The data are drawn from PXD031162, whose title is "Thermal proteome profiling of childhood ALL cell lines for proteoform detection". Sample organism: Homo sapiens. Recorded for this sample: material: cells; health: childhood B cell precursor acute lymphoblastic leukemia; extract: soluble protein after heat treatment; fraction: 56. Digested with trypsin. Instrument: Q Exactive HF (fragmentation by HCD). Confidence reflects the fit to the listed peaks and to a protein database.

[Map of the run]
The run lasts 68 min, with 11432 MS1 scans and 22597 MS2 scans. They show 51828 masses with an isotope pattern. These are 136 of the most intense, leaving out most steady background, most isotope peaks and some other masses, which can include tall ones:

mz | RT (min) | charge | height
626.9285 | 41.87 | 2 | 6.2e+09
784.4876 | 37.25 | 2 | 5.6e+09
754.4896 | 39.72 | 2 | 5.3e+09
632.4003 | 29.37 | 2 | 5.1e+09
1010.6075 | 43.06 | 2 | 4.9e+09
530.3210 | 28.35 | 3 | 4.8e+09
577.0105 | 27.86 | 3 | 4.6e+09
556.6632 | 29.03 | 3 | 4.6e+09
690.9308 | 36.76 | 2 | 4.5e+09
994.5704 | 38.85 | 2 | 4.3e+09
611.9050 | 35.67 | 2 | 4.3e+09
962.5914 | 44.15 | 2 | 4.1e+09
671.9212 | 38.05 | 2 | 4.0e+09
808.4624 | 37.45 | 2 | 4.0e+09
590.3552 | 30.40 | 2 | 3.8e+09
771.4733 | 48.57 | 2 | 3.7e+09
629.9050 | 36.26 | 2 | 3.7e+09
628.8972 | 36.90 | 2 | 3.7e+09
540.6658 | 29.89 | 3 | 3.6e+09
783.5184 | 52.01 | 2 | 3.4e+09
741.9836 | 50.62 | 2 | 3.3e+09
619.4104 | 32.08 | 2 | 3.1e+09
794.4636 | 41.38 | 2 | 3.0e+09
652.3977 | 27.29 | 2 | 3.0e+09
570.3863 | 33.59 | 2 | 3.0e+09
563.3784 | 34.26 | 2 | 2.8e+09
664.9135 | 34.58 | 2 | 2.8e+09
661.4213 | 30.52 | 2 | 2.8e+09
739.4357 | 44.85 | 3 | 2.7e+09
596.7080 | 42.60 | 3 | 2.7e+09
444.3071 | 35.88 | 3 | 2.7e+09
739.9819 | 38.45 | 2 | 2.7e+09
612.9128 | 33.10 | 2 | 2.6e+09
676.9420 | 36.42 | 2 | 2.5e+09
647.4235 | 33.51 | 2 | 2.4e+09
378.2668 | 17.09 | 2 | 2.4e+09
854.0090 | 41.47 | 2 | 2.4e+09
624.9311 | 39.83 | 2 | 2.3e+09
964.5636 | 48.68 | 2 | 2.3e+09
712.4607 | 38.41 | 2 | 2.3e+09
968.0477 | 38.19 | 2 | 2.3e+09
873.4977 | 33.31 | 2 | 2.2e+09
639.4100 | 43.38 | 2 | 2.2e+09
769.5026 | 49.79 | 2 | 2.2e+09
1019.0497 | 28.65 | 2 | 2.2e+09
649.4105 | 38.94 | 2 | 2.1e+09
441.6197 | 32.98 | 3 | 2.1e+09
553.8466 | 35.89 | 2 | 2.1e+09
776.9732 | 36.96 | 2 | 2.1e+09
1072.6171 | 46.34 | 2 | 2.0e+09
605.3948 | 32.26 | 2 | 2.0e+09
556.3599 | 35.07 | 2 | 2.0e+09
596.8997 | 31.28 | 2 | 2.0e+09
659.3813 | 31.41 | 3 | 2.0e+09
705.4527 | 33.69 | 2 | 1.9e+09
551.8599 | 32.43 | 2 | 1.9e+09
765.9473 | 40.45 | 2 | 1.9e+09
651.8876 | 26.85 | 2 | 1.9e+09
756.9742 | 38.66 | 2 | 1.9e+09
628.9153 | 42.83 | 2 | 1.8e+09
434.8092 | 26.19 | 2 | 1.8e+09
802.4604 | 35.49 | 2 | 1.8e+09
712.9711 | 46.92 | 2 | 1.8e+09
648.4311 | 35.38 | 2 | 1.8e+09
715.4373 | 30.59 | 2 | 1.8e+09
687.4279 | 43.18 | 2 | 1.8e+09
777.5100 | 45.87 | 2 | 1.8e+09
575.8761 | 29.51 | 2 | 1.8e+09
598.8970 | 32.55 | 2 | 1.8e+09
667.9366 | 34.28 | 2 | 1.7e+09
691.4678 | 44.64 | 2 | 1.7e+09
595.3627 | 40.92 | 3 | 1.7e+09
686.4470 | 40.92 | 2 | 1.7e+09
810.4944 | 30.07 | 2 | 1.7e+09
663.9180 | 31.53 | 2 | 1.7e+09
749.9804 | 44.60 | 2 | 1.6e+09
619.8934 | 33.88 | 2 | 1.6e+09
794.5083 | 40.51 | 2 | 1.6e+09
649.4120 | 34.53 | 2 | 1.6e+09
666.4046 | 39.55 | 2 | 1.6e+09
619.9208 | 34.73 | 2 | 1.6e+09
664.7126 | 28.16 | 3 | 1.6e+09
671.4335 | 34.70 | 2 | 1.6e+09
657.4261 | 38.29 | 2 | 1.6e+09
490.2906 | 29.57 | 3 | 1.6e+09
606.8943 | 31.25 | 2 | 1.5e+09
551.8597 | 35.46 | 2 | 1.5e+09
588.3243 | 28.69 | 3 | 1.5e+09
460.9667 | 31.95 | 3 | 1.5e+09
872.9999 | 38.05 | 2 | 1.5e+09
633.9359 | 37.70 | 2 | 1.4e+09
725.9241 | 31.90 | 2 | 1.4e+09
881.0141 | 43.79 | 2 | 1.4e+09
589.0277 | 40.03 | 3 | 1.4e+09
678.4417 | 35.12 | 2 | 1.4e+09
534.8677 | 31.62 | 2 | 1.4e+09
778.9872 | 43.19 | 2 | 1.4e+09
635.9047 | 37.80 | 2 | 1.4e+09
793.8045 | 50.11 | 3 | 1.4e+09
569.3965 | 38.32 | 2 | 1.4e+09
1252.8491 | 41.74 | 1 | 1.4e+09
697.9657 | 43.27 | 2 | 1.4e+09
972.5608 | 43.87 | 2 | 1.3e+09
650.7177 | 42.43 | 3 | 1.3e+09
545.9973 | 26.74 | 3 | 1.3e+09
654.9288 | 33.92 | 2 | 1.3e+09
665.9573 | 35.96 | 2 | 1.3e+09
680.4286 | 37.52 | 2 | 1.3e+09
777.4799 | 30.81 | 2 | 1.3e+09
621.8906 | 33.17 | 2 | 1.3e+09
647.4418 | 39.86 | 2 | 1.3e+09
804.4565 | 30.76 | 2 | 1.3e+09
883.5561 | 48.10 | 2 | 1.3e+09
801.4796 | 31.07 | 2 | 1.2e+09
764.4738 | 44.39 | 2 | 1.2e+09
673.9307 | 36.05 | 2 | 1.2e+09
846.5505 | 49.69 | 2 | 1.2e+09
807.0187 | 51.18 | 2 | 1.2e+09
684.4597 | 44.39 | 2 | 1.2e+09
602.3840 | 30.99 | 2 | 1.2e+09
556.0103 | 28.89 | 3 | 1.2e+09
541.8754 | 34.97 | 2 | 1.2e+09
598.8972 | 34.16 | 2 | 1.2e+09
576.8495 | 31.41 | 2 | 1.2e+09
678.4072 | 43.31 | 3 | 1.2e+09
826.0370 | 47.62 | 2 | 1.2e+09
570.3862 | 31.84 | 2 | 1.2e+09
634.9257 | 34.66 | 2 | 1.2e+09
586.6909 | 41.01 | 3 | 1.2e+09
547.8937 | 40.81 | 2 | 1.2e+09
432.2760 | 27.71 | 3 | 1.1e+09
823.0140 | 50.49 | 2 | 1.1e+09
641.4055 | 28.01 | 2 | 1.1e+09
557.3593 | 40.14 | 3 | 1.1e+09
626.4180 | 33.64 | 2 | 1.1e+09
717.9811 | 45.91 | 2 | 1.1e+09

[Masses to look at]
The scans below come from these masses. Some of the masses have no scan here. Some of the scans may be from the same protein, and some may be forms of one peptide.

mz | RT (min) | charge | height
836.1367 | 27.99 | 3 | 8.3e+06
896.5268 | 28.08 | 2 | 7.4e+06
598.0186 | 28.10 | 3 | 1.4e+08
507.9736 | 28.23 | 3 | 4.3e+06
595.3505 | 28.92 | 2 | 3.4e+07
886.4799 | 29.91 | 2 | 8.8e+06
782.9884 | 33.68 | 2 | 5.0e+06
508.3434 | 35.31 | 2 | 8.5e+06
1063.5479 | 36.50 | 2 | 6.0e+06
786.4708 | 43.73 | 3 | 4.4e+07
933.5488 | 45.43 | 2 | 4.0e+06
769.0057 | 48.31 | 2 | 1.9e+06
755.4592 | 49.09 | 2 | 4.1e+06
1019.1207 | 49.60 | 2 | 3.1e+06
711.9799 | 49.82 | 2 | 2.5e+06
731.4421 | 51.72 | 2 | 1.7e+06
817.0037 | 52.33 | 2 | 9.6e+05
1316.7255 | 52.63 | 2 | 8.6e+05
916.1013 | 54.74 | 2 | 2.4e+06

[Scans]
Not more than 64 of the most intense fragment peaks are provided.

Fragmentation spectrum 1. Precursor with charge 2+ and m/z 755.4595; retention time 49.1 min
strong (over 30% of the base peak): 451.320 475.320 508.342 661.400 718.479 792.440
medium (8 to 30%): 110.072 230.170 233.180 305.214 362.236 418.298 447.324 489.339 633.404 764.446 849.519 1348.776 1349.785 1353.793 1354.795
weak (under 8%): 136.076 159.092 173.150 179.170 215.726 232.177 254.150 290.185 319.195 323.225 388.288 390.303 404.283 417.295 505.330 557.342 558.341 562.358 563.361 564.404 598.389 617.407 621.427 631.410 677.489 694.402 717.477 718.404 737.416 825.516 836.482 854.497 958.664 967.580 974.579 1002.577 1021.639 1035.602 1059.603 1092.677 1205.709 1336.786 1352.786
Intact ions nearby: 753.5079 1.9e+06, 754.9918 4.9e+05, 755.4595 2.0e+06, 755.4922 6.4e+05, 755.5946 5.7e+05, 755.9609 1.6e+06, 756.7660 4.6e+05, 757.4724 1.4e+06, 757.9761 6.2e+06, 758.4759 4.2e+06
Top candidate: (tmtpro)-GLWMPLGK(tmtpro) - 99%
From: Retinitis pigmentosa 9 protein (RP9, Q8TA86)
Annotation:
W immonium 159.092
intact tag 305.214
b1 362.236
a2 447.324
y1 451.320
b2 475.320
y2 508.342
y3 621.427
a3 633.404
b3 661.400
y4 718.479
a4 764.446
b4 792.440
y5 849.519
a6 974.579
b6 1002.577
y6 1035.602
b7 1059.603

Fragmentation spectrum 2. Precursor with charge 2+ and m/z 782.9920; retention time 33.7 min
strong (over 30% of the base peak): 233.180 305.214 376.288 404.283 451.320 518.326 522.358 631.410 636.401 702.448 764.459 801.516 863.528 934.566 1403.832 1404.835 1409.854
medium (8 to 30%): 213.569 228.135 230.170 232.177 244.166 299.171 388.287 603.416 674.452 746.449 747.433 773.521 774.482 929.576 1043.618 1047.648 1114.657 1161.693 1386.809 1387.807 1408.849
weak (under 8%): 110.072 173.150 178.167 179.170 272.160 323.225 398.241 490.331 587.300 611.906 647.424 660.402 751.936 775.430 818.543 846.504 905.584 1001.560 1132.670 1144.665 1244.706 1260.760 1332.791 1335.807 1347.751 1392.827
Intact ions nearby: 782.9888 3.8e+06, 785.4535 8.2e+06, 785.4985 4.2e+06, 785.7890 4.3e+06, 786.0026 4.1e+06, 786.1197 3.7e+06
Top candidate: (tmtpro)-VNLAVQNAK(tmtpro) - 90%
From: 4-trimethylaminobutyraldehyde dehydrogenase (ALDH9A1, P49189)
Annotation:
internal NL 228.135
internal NLA 299.171
intact tag 305.214
a1 376.288
internal NLAV 398.241
b1 404.283
y1 451.320
a2 490.331
b2 518.326
y2 522.358
a3 603.416
b3 631.410
y3 636.401
a4 674.452
b4 702.448
y4-H2O 746.449
y4-NH3 747.433
y4 764.459
a5 773.521
precursor-NH3^2 774.482
b5 801.516
y5-NH3 846.504
y5 863.528
b6 929.576
y6 934.566
b7 1043.618
y7 1047.648
b8 1114.657
y8-NH3 1144.665
y8 1161.693

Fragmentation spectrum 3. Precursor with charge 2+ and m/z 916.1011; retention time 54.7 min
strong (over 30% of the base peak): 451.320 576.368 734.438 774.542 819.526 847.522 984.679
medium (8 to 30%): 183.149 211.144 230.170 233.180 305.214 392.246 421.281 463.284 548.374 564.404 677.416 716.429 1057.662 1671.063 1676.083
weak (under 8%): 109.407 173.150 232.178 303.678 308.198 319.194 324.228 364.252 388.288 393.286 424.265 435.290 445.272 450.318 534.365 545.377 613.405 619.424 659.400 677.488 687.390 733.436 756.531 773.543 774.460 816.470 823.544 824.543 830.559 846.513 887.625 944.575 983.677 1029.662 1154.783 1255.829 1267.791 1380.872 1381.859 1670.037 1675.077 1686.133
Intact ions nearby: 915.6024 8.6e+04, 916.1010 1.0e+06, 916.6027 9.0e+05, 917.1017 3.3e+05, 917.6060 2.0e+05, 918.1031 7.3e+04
Top candidate: (tmtpro)-SALTGIPLPLIK(tmtpro) - 99%
From: Cyclin-dependent kinase 2 (CDK2, P24941)
Annotation:
internal IP-CO 183.149
internal IP 211.144
intact tag 305.214
internal PLP 308.198
internal IPL 324.228
a1 364.252
b1 392.246
internal IPLP 421.281
a2 435.290
b2-H2O 445.272
y1 451.320
b2 463.284
internal PLPLI 534.365
a3 548.374
y2 564.404
b3 576.368
b4-H2O 659.400
b4 677.416
y3 677.488
b5-H2O 716.429
b5 734.438
y4-H2O 756.531
y4 774.542
a6 819.526
b6 847.522
y5 887.625
b7 944.575
y6 984.679
a8 1029.662
b8 1057.662
y8 1154.783
y9 1255.829
b10 1267.791
b11 1380.872

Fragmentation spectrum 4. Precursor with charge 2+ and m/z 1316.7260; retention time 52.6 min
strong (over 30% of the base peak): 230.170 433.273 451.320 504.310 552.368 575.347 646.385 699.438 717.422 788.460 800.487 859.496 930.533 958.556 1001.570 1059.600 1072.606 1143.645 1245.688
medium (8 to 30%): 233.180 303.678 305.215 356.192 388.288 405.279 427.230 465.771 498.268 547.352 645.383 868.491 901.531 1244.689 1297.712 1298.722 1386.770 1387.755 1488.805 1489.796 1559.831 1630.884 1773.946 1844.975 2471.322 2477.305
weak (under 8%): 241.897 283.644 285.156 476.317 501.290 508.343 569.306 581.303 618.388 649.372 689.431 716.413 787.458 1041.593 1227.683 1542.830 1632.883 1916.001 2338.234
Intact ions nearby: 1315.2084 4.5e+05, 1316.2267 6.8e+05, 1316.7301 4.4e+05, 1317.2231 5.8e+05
Top candidate: (tmtpro)-QAAAAAAAAAATAAWTGTTFTK(tmtpro) via the M+1 peak - 99%
From: Zinc finger RNA-binding protein (ZFR, Q96KR1)
Annotation:
internal AAAA 285.156
intact tag 305.215
a1 405.279
b1 433.273
y1 451.320
a2 476.317
b2 504.310
a3 547.352
y2 552.368
b3 575.347
a4 618.388
b4 646.385
a5 689.431
y3 699.438
b5 717.422
b6 788.460
y4 800.487
b7 859.496
y5 901.531
b8 930.533
y6 958.556
b9 1001.570
y7-H2O 1041.593
y7 1059.600
b10 1072.606
b11 1143.645
b12 1244.689
y8 1245.688
b13-H2O 1297.712
b13-H2O iso1 1298.722
b14 1386.770
y10 1387.755
y11 1488.805
y12 1559.831
y13 1630.884
b19-NH3 1916.001

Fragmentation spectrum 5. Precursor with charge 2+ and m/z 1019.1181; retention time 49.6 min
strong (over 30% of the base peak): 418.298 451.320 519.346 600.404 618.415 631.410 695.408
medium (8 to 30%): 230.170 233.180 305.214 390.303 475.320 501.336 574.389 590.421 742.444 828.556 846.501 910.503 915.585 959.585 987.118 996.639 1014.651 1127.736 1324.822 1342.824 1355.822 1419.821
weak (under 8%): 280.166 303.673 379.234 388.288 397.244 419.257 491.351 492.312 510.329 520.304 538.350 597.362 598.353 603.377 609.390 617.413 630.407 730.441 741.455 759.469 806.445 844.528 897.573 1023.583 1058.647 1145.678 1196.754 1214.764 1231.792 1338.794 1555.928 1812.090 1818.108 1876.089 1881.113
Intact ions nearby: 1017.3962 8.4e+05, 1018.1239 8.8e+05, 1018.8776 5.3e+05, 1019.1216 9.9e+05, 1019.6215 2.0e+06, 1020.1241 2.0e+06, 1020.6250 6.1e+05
Top candidate: (tmtpro)-ITVPLSVISQPM(ox)K(tmtpro) - 99%
From: Nuclear factor related to kappa-B-binding protein (NFRKB, Q6P4R8)
Annotation:
intact tag 305.214
a1 390.303
internal VPLS 397.244
b1 418.298
y1 451.320
a2 491.351
b2-H2O 501.336
internal PLSVI 510.329
b2 519.346
a3 590.421
internal PLSVIS 597.362
y2 598.353
b3-H2O 600.404
b3 618.415
y3-CH4SO 631.410
y3 695.408
y4-CH4SO 759.469
y4-NH3 806.445
b5 828.556
y5-CH4SO 846.501
b6-H2O 897.573
y5 910.503
b6 915.585
y6-CH4SO 959.585
precursor-CH4SO^2 987.118
b7-H2O 996.639
b7 1014.651
y6 1023.583
y7-CH4SO 1058.647
b8 1127.736
y8-CH4SO 1145.678
b9-H2O 1196.754
b9 1214.764
b10-H2O 1324.822
b10 1342.824
y10-CH4SO 1355.822
y10 1419.821
y12-CH4SO 1555.928

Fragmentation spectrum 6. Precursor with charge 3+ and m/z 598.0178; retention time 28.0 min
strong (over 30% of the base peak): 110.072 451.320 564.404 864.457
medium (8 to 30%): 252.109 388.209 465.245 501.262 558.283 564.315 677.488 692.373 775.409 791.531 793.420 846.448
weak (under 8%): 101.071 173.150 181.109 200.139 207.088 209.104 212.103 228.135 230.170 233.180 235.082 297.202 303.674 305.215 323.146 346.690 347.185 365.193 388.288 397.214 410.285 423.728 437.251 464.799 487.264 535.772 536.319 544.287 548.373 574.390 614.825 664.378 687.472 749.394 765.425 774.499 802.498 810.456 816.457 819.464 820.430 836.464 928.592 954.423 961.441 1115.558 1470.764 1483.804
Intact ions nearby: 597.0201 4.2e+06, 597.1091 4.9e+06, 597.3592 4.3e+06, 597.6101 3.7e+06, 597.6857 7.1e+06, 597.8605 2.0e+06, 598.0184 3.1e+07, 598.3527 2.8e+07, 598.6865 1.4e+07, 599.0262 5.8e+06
Top candidate: (tmtpro)-C(cam)VQTAHNILK(tmtpro) - 99%
From: Ubiquitin-associated and SH3 domain-containing protein B (UBASH3B, Q8TF42)
Annotation:
Q immonium 101.071
H immonium 110.072
internal AH-CO 181.109
internal VQ-CO 200.139
internal AH 209.104
internal VQ 228.135
internal HN 252.109
intact tag 305.215
internal AHN 323.146
internal HNI 365.193
a1 437.251
y1 451.320
y5^2 464.799
b1 465.245
b6^2 501.262
a2 536.319
b7^2 558.283
b2 564.315
y2 564.404
b8^2 614.825
a3 664.378
y3 677.488
b3 692.373
a4 765.425
y4-NH3 774.499
b4-H2O 775.409
y4 791.531
b4 793.420
a5 836.464
b5-H2O 846.448
b5 864.457
y5 928.592
b7 1115.558

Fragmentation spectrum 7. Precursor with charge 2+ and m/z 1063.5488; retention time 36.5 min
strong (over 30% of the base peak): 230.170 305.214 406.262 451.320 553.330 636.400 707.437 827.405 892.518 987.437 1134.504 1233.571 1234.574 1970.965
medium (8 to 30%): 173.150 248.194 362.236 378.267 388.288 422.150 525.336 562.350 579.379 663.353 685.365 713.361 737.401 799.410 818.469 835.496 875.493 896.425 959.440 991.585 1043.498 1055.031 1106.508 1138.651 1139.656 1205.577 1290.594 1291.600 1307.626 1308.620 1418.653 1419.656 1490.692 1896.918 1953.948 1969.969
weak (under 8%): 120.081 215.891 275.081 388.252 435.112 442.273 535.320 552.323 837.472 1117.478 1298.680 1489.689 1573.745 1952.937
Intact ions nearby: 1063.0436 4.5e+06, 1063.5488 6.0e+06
Top candidate: (tmtpro)-TFC(cam)NC(cam)FVGQAGQK(tmtpro) via the M+1 peak - 99%
From: Phospholipase A-2-activating protein (PLAA, Q9Y263)
Annotation:
F immonium 120.081
internal C(cam)N 275.081
intact tag 305.214
a1 378.267
b1 406.262
internal FC(cam)N 422.150
internal C(cam)NC(cam) 435.112
y1 451.320
a2 525.336
b2-H2O 535.320
b2 553.330
y2-NH3 562.350
y2 579.379
y3 636.400
a3 685.365
y4 707.437
b3 713.361
a4 799.410
y5-NH3 818.469
b4 827.405
y5 835.496
y6-NH3 875.493
y6 892.518
a5 959.440
b5 987.437
y7 991.585
a6 1106.508
b6-NH3 1117.478
b6 1134.504
y8 1138.651
y8 iso1 1139.656
a7 1205.577
b7 1233.571
b7 iso1 1234.574
b8 1290.594
b8 iso1 1291.600
y9 1298.680
b9 1418.653
b9 iso1 1419.656
b10 1489.689
b10 iso1 1490.692

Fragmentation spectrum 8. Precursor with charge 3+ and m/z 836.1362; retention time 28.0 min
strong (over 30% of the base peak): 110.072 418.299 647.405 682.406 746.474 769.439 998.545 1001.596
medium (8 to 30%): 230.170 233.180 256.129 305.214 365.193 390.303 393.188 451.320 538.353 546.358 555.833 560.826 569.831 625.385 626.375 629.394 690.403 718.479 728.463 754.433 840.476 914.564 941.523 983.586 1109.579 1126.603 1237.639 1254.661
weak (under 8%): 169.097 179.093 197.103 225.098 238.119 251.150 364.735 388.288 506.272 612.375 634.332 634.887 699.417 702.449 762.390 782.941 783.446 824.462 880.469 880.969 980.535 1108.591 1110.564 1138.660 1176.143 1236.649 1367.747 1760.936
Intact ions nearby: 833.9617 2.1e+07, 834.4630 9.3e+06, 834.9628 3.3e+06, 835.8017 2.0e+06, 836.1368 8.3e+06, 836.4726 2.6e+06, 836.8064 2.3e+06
Top candidate: (tmtpro)-IQTVPASHLQQGTASGSSK(tmtpro) via the M+1 peak - 99%
From: Nuclear factor related to kappa-B-binding protein (NFRKB, Q6P4R8)
Annotation:
H immonium 110.072
internal PA 169.097
internal SH-CO 197.103
internal SH 225.098
internal PAS-H2O 238.119
internal HL 251.150
internal PAS 256.129
intact tag 305.214
a1 390.303
internal PASH 393.188
b1 418.299
y1 451.320
internal PASHL 506.272
y2 538.353
b2 546.358
b8-H2O^2 560.826
b8^2 569.831
y3 625.385
b9^2 626.375
b3-H2O 629.394
internal PASHLQ 634.332
b3 647.405
y4 682.406
b10^2 690.403
a4 718.479
b4-H2O 728.463
b4 746.474
b11^2 754.433
y5 769.439
b12^2 782.941
b12^2 iso1 783.446
b13-H2O^2 824.462
y6 840.476
y15^2 880.469
y15^2 iso1 880.969
b6 914.564
y7 941.523
b7-H2O 983.586
y8 998.545
b7 1001.596
y9-H2O 1108.591
y9-NH3 1109.579
y9 1126.603
b8 1138.660
y10-H2O 1236.649
y10-NH3 1237.639
y10 1254.661
y11 1367.747

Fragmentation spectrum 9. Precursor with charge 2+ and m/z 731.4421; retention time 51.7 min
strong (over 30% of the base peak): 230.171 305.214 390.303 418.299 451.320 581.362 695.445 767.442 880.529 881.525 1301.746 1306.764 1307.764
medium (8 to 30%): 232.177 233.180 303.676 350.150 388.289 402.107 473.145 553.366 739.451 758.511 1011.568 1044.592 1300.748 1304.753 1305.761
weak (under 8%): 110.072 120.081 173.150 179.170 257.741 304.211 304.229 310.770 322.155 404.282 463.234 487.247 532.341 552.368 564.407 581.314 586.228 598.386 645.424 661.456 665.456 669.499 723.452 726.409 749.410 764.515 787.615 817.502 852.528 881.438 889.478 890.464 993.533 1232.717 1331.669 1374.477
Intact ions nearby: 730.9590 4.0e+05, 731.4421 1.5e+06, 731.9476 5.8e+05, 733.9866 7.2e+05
Top candidate: unknown

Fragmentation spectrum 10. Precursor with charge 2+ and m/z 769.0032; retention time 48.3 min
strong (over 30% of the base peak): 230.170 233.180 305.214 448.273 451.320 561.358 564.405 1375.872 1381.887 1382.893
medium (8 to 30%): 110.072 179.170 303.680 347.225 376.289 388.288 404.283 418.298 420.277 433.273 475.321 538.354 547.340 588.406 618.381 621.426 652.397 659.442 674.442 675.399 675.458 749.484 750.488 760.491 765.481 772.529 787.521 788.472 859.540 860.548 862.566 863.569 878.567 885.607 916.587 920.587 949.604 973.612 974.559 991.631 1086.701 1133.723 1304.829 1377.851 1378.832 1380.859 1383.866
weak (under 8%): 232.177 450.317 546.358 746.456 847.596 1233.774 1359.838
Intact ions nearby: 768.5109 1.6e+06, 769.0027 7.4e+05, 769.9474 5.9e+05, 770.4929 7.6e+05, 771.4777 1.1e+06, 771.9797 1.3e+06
Top candidate: (tmtpro)-VALALLNSK(tmtpro) - 99%
From: Zinc finger protein 40 (HIVEP1, P15822)
Annotation:
intact tag 305.214
a1 376.289
b1 404.283
y1 451.320
b2 475.321
y2 538.354
b3 588.406
y3 652.397
b4 659.442
precursor-NH3^2 760.491
y4 765.481
b5 772.529
y5-H2O 860.548
y5 878.567
b6 885.607
y6 949.604
y8 1133.723

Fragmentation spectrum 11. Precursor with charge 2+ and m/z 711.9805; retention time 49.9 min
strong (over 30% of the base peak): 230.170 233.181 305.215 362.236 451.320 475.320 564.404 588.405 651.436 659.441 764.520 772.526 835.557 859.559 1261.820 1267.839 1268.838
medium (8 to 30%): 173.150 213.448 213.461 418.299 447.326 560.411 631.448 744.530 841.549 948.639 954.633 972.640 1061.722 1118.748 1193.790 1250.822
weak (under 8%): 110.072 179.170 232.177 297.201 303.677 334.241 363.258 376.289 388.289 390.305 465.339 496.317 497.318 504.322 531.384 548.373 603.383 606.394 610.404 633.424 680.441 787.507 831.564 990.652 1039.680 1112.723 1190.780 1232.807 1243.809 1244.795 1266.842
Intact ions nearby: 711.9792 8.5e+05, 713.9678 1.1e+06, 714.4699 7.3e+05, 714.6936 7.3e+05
Top candidate: (tmtpro)-GLLALSLK(tmtpro) - 99%
From: Synaptotagmin-like protein 1 (SYTL1, Q8IYJ3)
Annotation:
intact tag 305.215
a1 334.241
b1 362.236
a2 447.326
y1 451.320
b2 475.320
a3 560.411
y2 564.404
b3 588.405
a4 631.448
y3-H2O 633.424
y3 651.436
b4 659.441
a5 744.530
y4 764.520
b5 772.526
a6 831.564
y5 835.557
b6-H2O 841.549
b6 859.559
y6 948.639
b7-H2O 954.633
b7 972.640
y7 1061.722

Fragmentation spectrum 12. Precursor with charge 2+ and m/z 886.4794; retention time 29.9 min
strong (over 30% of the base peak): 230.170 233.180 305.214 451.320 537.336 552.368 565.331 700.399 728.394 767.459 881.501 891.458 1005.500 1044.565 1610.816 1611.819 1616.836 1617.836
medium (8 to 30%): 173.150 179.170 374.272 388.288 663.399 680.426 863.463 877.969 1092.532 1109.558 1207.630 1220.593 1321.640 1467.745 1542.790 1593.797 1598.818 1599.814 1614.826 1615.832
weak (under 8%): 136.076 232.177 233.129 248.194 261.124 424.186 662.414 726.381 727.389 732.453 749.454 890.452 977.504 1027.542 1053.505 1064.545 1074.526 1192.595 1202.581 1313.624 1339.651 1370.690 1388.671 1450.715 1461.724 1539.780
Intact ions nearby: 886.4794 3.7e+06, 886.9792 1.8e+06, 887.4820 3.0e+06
Top candidate: (tmtpro)-PYYYNSQTK(tmtpro) - 99%
From: Pre-mRNA-processing factor 40 homolog A (PRPF40A, O75400)
Annotation:
Y immonium 136.076
intact tag 305.214
a1 374.272
y1 451.320
a2 537.336
y2 552.368
b2 565.331
y3-H2O 662.414
y3-NH3 663.399
y3 680.426
a3 700.399
b3 728.394
y4-H2O 749.454
y4 767.459
a4 863.463
precursor-NH3^2 877.969
y5 881.501
b4 891.458
a5 977.504
b5 1005.500
y6-NH3 1027.542
y6 1044.565
b6-H2O 1074.526
b6 1092.532
a7 1192.595
b7-H2O 1202.581
y7 1207.630
b7 1220.593
b8 1321.640
y8 1370.690

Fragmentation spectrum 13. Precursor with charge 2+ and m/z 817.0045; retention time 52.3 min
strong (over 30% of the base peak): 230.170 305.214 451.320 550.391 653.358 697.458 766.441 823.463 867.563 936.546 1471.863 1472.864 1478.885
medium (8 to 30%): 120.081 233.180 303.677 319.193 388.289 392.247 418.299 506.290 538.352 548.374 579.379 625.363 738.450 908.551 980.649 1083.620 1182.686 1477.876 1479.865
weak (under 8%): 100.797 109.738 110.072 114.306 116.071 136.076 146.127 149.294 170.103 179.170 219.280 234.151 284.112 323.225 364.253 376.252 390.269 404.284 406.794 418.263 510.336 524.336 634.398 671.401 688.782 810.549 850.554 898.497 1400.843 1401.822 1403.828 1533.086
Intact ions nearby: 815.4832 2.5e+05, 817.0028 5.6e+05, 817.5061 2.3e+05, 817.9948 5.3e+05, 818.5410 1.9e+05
Top candidate: (tmtpro)-SNFIGLFVK(tmtpro) - 99%
From: Ubiquitin-associated and SH3 domain-containing protein B (UBASH3B, Q8TF42)
Annotation:
F immonium 120.081
intact tag 305.214
a1 364.253
b1 392.247
y1 451.320
b2 506.290
y2 550.391
a3 625.363
b3 653.358
y3 697.458
a4 738.450
b4 766.441
y4 810.549
b5 823.463
y5 867.563
a6 908.551
b6 936.546
y6 980.649
b7 1083.620
b8 1182.686

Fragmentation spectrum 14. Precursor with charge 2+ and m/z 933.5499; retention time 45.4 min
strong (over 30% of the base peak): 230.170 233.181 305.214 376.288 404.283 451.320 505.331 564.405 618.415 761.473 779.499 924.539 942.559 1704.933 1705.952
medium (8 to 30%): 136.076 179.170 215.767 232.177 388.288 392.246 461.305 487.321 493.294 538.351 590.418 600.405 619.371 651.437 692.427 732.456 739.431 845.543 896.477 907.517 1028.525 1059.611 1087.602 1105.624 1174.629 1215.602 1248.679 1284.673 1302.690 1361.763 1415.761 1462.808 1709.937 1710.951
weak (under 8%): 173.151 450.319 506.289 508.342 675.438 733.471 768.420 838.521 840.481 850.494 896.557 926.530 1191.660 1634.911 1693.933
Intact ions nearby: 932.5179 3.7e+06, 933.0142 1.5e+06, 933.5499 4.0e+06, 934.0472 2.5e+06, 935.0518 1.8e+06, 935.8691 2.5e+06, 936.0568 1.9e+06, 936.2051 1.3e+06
Top candidate: (tmtpro)-VTIE(me)YYSQLK(tmtpro) - 90%
From: 4-trimethylaminobutyraldehyde dehydrogenase (ALDH9A1, P49189)
Annotation:
Y immonium 136.076
intact tag 305.214
a1 376.288
b1 404.283
y1 451.320
b2-H2O 487.321
b2 505.331
y2 564.405
a3 590.418
b3-H2O 600.405
b3 618.415
y3-NH3 675.438
b4 761.473
y4 779.499
b5 924.539
y5 942.559
a6 1059.611
b6 1087.602
y6 1105.624
b7 1174.629
y7 1248.679
b8-H2O 1284.673
b8 1302.690
y8 1361.763
y9 1462.808

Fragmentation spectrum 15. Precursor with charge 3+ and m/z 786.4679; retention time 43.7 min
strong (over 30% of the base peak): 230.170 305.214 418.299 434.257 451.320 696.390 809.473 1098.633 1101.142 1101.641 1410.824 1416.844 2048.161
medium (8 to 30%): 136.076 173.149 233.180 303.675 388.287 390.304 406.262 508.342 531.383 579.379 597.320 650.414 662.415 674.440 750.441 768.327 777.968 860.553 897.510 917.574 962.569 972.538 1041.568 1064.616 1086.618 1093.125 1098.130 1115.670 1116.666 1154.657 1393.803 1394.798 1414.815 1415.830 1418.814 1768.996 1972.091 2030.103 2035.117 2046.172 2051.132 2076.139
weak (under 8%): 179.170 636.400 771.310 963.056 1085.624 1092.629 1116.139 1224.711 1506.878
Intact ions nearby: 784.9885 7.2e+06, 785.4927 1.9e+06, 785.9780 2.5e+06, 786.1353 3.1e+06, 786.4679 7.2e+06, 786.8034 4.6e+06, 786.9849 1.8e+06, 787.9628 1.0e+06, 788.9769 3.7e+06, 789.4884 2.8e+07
Top candidate: (tmtpro)-EYVLYLRPTGPLAQK(tmtpro) via the M+1 peak - 99%
From: Ubiquitin-associated and SH3 domain-containing protein B (UBASH3B, Q8TF42)
Annotation:
Y immonium 136.076
intact tag 305.214
a1 406.262
b1 434.257
y1 451.320
y2 579.379
b2 597.320
y3 650.414
b3 696.390
b4 809.473
y5 860.553
y6 917.574
b5 972.538
b6 1085.624
y8 1115.670
y8 iso1 1116.666

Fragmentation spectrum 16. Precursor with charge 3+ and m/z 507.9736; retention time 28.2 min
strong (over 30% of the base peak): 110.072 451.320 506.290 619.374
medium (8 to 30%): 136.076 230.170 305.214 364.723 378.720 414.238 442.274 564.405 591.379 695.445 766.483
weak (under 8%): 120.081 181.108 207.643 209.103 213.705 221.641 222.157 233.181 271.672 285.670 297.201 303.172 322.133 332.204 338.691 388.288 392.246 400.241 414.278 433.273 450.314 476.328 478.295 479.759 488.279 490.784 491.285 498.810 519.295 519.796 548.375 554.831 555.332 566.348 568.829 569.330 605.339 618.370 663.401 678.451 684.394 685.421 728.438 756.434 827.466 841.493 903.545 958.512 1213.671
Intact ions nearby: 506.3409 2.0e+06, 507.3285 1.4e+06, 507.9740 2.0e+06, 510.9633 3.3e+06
Top candidate: (tmtpro)-SNLHAMIK(tmtpro) - 99%
From: Pre-mRNA-processing factor 40 homolog A (PRPF40A, O75400)
Annotation:
H immonium 110.072
internal HA-CO 181.108
internal HA 209.103
intact tag 305.214
b4^2 378.720
b1 392.246
b5^2 414.238
y1 451.320
a2 478.295
b6^2 479.759
b2-H2O 488.279
b2 506.290
y2 564.405
a3 591.379
b3 619.374
y3 695.445
a4 728.438
b4 756.434
y4 766.483
b5 827.466
y5 903.545
b6 958.512

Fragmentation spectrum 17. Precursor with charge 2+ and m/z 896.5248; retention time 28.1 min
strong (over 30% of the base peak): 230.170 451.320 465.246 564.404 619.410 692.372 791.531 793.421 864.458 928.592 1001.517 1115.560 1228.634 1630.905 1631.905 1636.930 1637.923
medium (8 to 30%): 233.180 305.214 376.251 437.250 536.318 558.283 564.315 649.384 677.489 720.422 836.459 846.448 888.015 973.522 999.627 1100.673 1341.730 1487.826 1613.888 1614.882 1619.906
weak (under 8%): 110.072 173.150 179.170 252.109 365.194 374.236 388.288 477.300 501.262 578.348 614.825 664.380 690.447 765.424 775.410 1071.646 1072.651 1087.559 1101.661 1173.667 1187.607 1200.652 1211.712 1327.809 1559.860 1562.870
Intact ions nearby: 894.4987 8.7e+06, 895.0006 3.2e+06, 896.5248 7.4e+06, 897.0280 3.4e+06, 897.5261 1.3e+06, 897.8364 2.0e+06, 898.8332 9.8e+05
The same neutral mass as scan 6, at another charge and at about the same time. Recurring here: that scan's b7, b7^2, b8^2, y1, y2, y3, y4 and y5.
Top candidate: (tmtpro)-C(cam)VQTAHNILK(tmtpro) - 99%
From: Ubiquitin-associated and SH3 domain-containing protein B (UBASH3B, Q8TF42)
Annotation:
H immonium 110.072
internal HN 252.109
intact tag 305.214
internal HNI 365.194
a1 437.250
y1 451.320
b1 465.246
b6^2 501.262
a2 536.318
b7^2 558.283
b2 564.315
y2 564.404
b8^2 614.825
a3 664.380
y3 677.489
b3 692.372
a4 765.424
b4-H2O 775.410
y4 791.531
b4 793.421
a5 836.459
b5-H2O 846.448
b5 864.458
precursor-NH3^2 888.015
y5 928.592
a6 973.522
y6 999.627
b6 1001.517
a7 1087.559
y7 1100.673
b7 1115.560
a8 1200.652
y8-NH3 1211.712
b8 1228.634
y9 1327.809
b9 1341.730

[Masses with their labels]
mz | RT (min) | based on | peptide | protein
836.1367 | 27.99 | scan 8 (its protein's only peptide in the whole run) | (tmtpro)-IQTVPASHLQQGTASGSSK(tmtpro) via the M+1 peak | NFRKB (rests on one peptide)
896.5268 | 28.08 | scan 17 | (tmtpro)-C(cam)VQTAHNILK(tmtpro) | UBASH3B
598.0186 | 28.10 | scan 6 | (tmtpro)-C(cam)VQTAHNILK(tmtpro) | UBASH3B
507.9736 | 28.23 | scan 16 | (tmtpro)-SNLHAMIK(tmtpro) | PRPF40A
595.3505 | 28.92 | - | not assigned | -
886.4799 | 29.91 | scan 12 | (tmtpro)-PYYYNSQTK(tmtpro) | PRPF40A
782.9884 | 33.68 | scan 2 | (tmtpro)-VNLAVQNAK(tmtpro) | ALDH9A1
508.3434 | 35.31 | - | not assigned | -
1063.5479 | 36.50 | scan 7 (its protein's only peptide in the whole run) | (tmtpro)-TFC(cam)NC(cam)FVGQAGQK(tmtpro) via the M+1 peak | PLAA (rests on one peptide)
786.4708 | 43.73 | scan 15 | (tmtpro)-EYVLYLRPTGPLAQK(tmtpro) via the M+1 peak | UBASH3B
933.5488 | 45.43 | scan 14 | (tmtpro)-VTIE(me)YYSQLK(tmtpro) | ALDH9A1
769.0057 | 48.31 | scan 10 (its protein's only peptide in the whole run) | (tmtpro)-VALALLNSK(tmtpro) | HIVEP1 (rests on one peptide)
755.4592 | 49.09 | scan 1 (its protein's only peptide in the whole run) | (tmtpro)-GLWMPLGK(tmtpro) | RP9 (rests on one peptide)
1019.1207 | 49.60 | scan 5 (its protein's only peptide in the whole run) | (tmtpro)-ITVPLSVISQPM(ox)K(tmtpro) | NFRKB (rests on one peptide)
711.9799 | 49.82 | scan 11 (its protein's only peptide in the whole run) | (tmtpro)-GLLALSLK(tmtpro) | SYTL1 (rests on one peptide)
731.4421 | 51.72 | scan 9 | not assigned | -
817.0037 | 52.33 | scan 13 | (tmtpro)-SNFIGLFVK(tmtpro) | UBASH3B
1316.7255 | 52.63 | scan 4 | (tmtpro)-QAAAAAAAAAATAAWTGTTFTK(tmtpro) via the M+1 peak | ZFR
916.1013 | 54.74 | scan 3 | (tmtpro)-SALTGIPLPLIK(tmtpro) | CDK2

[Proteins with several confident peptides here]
- Scans 2 and 14: 2 peptides of 4-trimethylaminobutyraldehyde dehydrogenase (ALDH9A1, P49189). These scans cover residues 51-59 and 472-481 of its 494 residues.
- Scans 5 and 8: 2 peptides of Nuclear factor related to kappa-B-binding protein (NFRKB, Q6P4R8). These scans cover residues 1184-1196 and 1261-1279 of its 1299 residues.
- Scans 6, 13, 15 and 17: 3 peptides of Ubiquitin-associated and SH3 domain-containing protein B (UBASH3B, Q8TF42). These scans cover residues 89-103, 170-178 and 474-483 of its 649 residues.
- Scans 12 and 16: 2 peptides of Pre-mRNA-processing factor 40 homolog A (PRPF40A, O75400). These scans cover residues 197-205 and 234-241 of its 957 residues.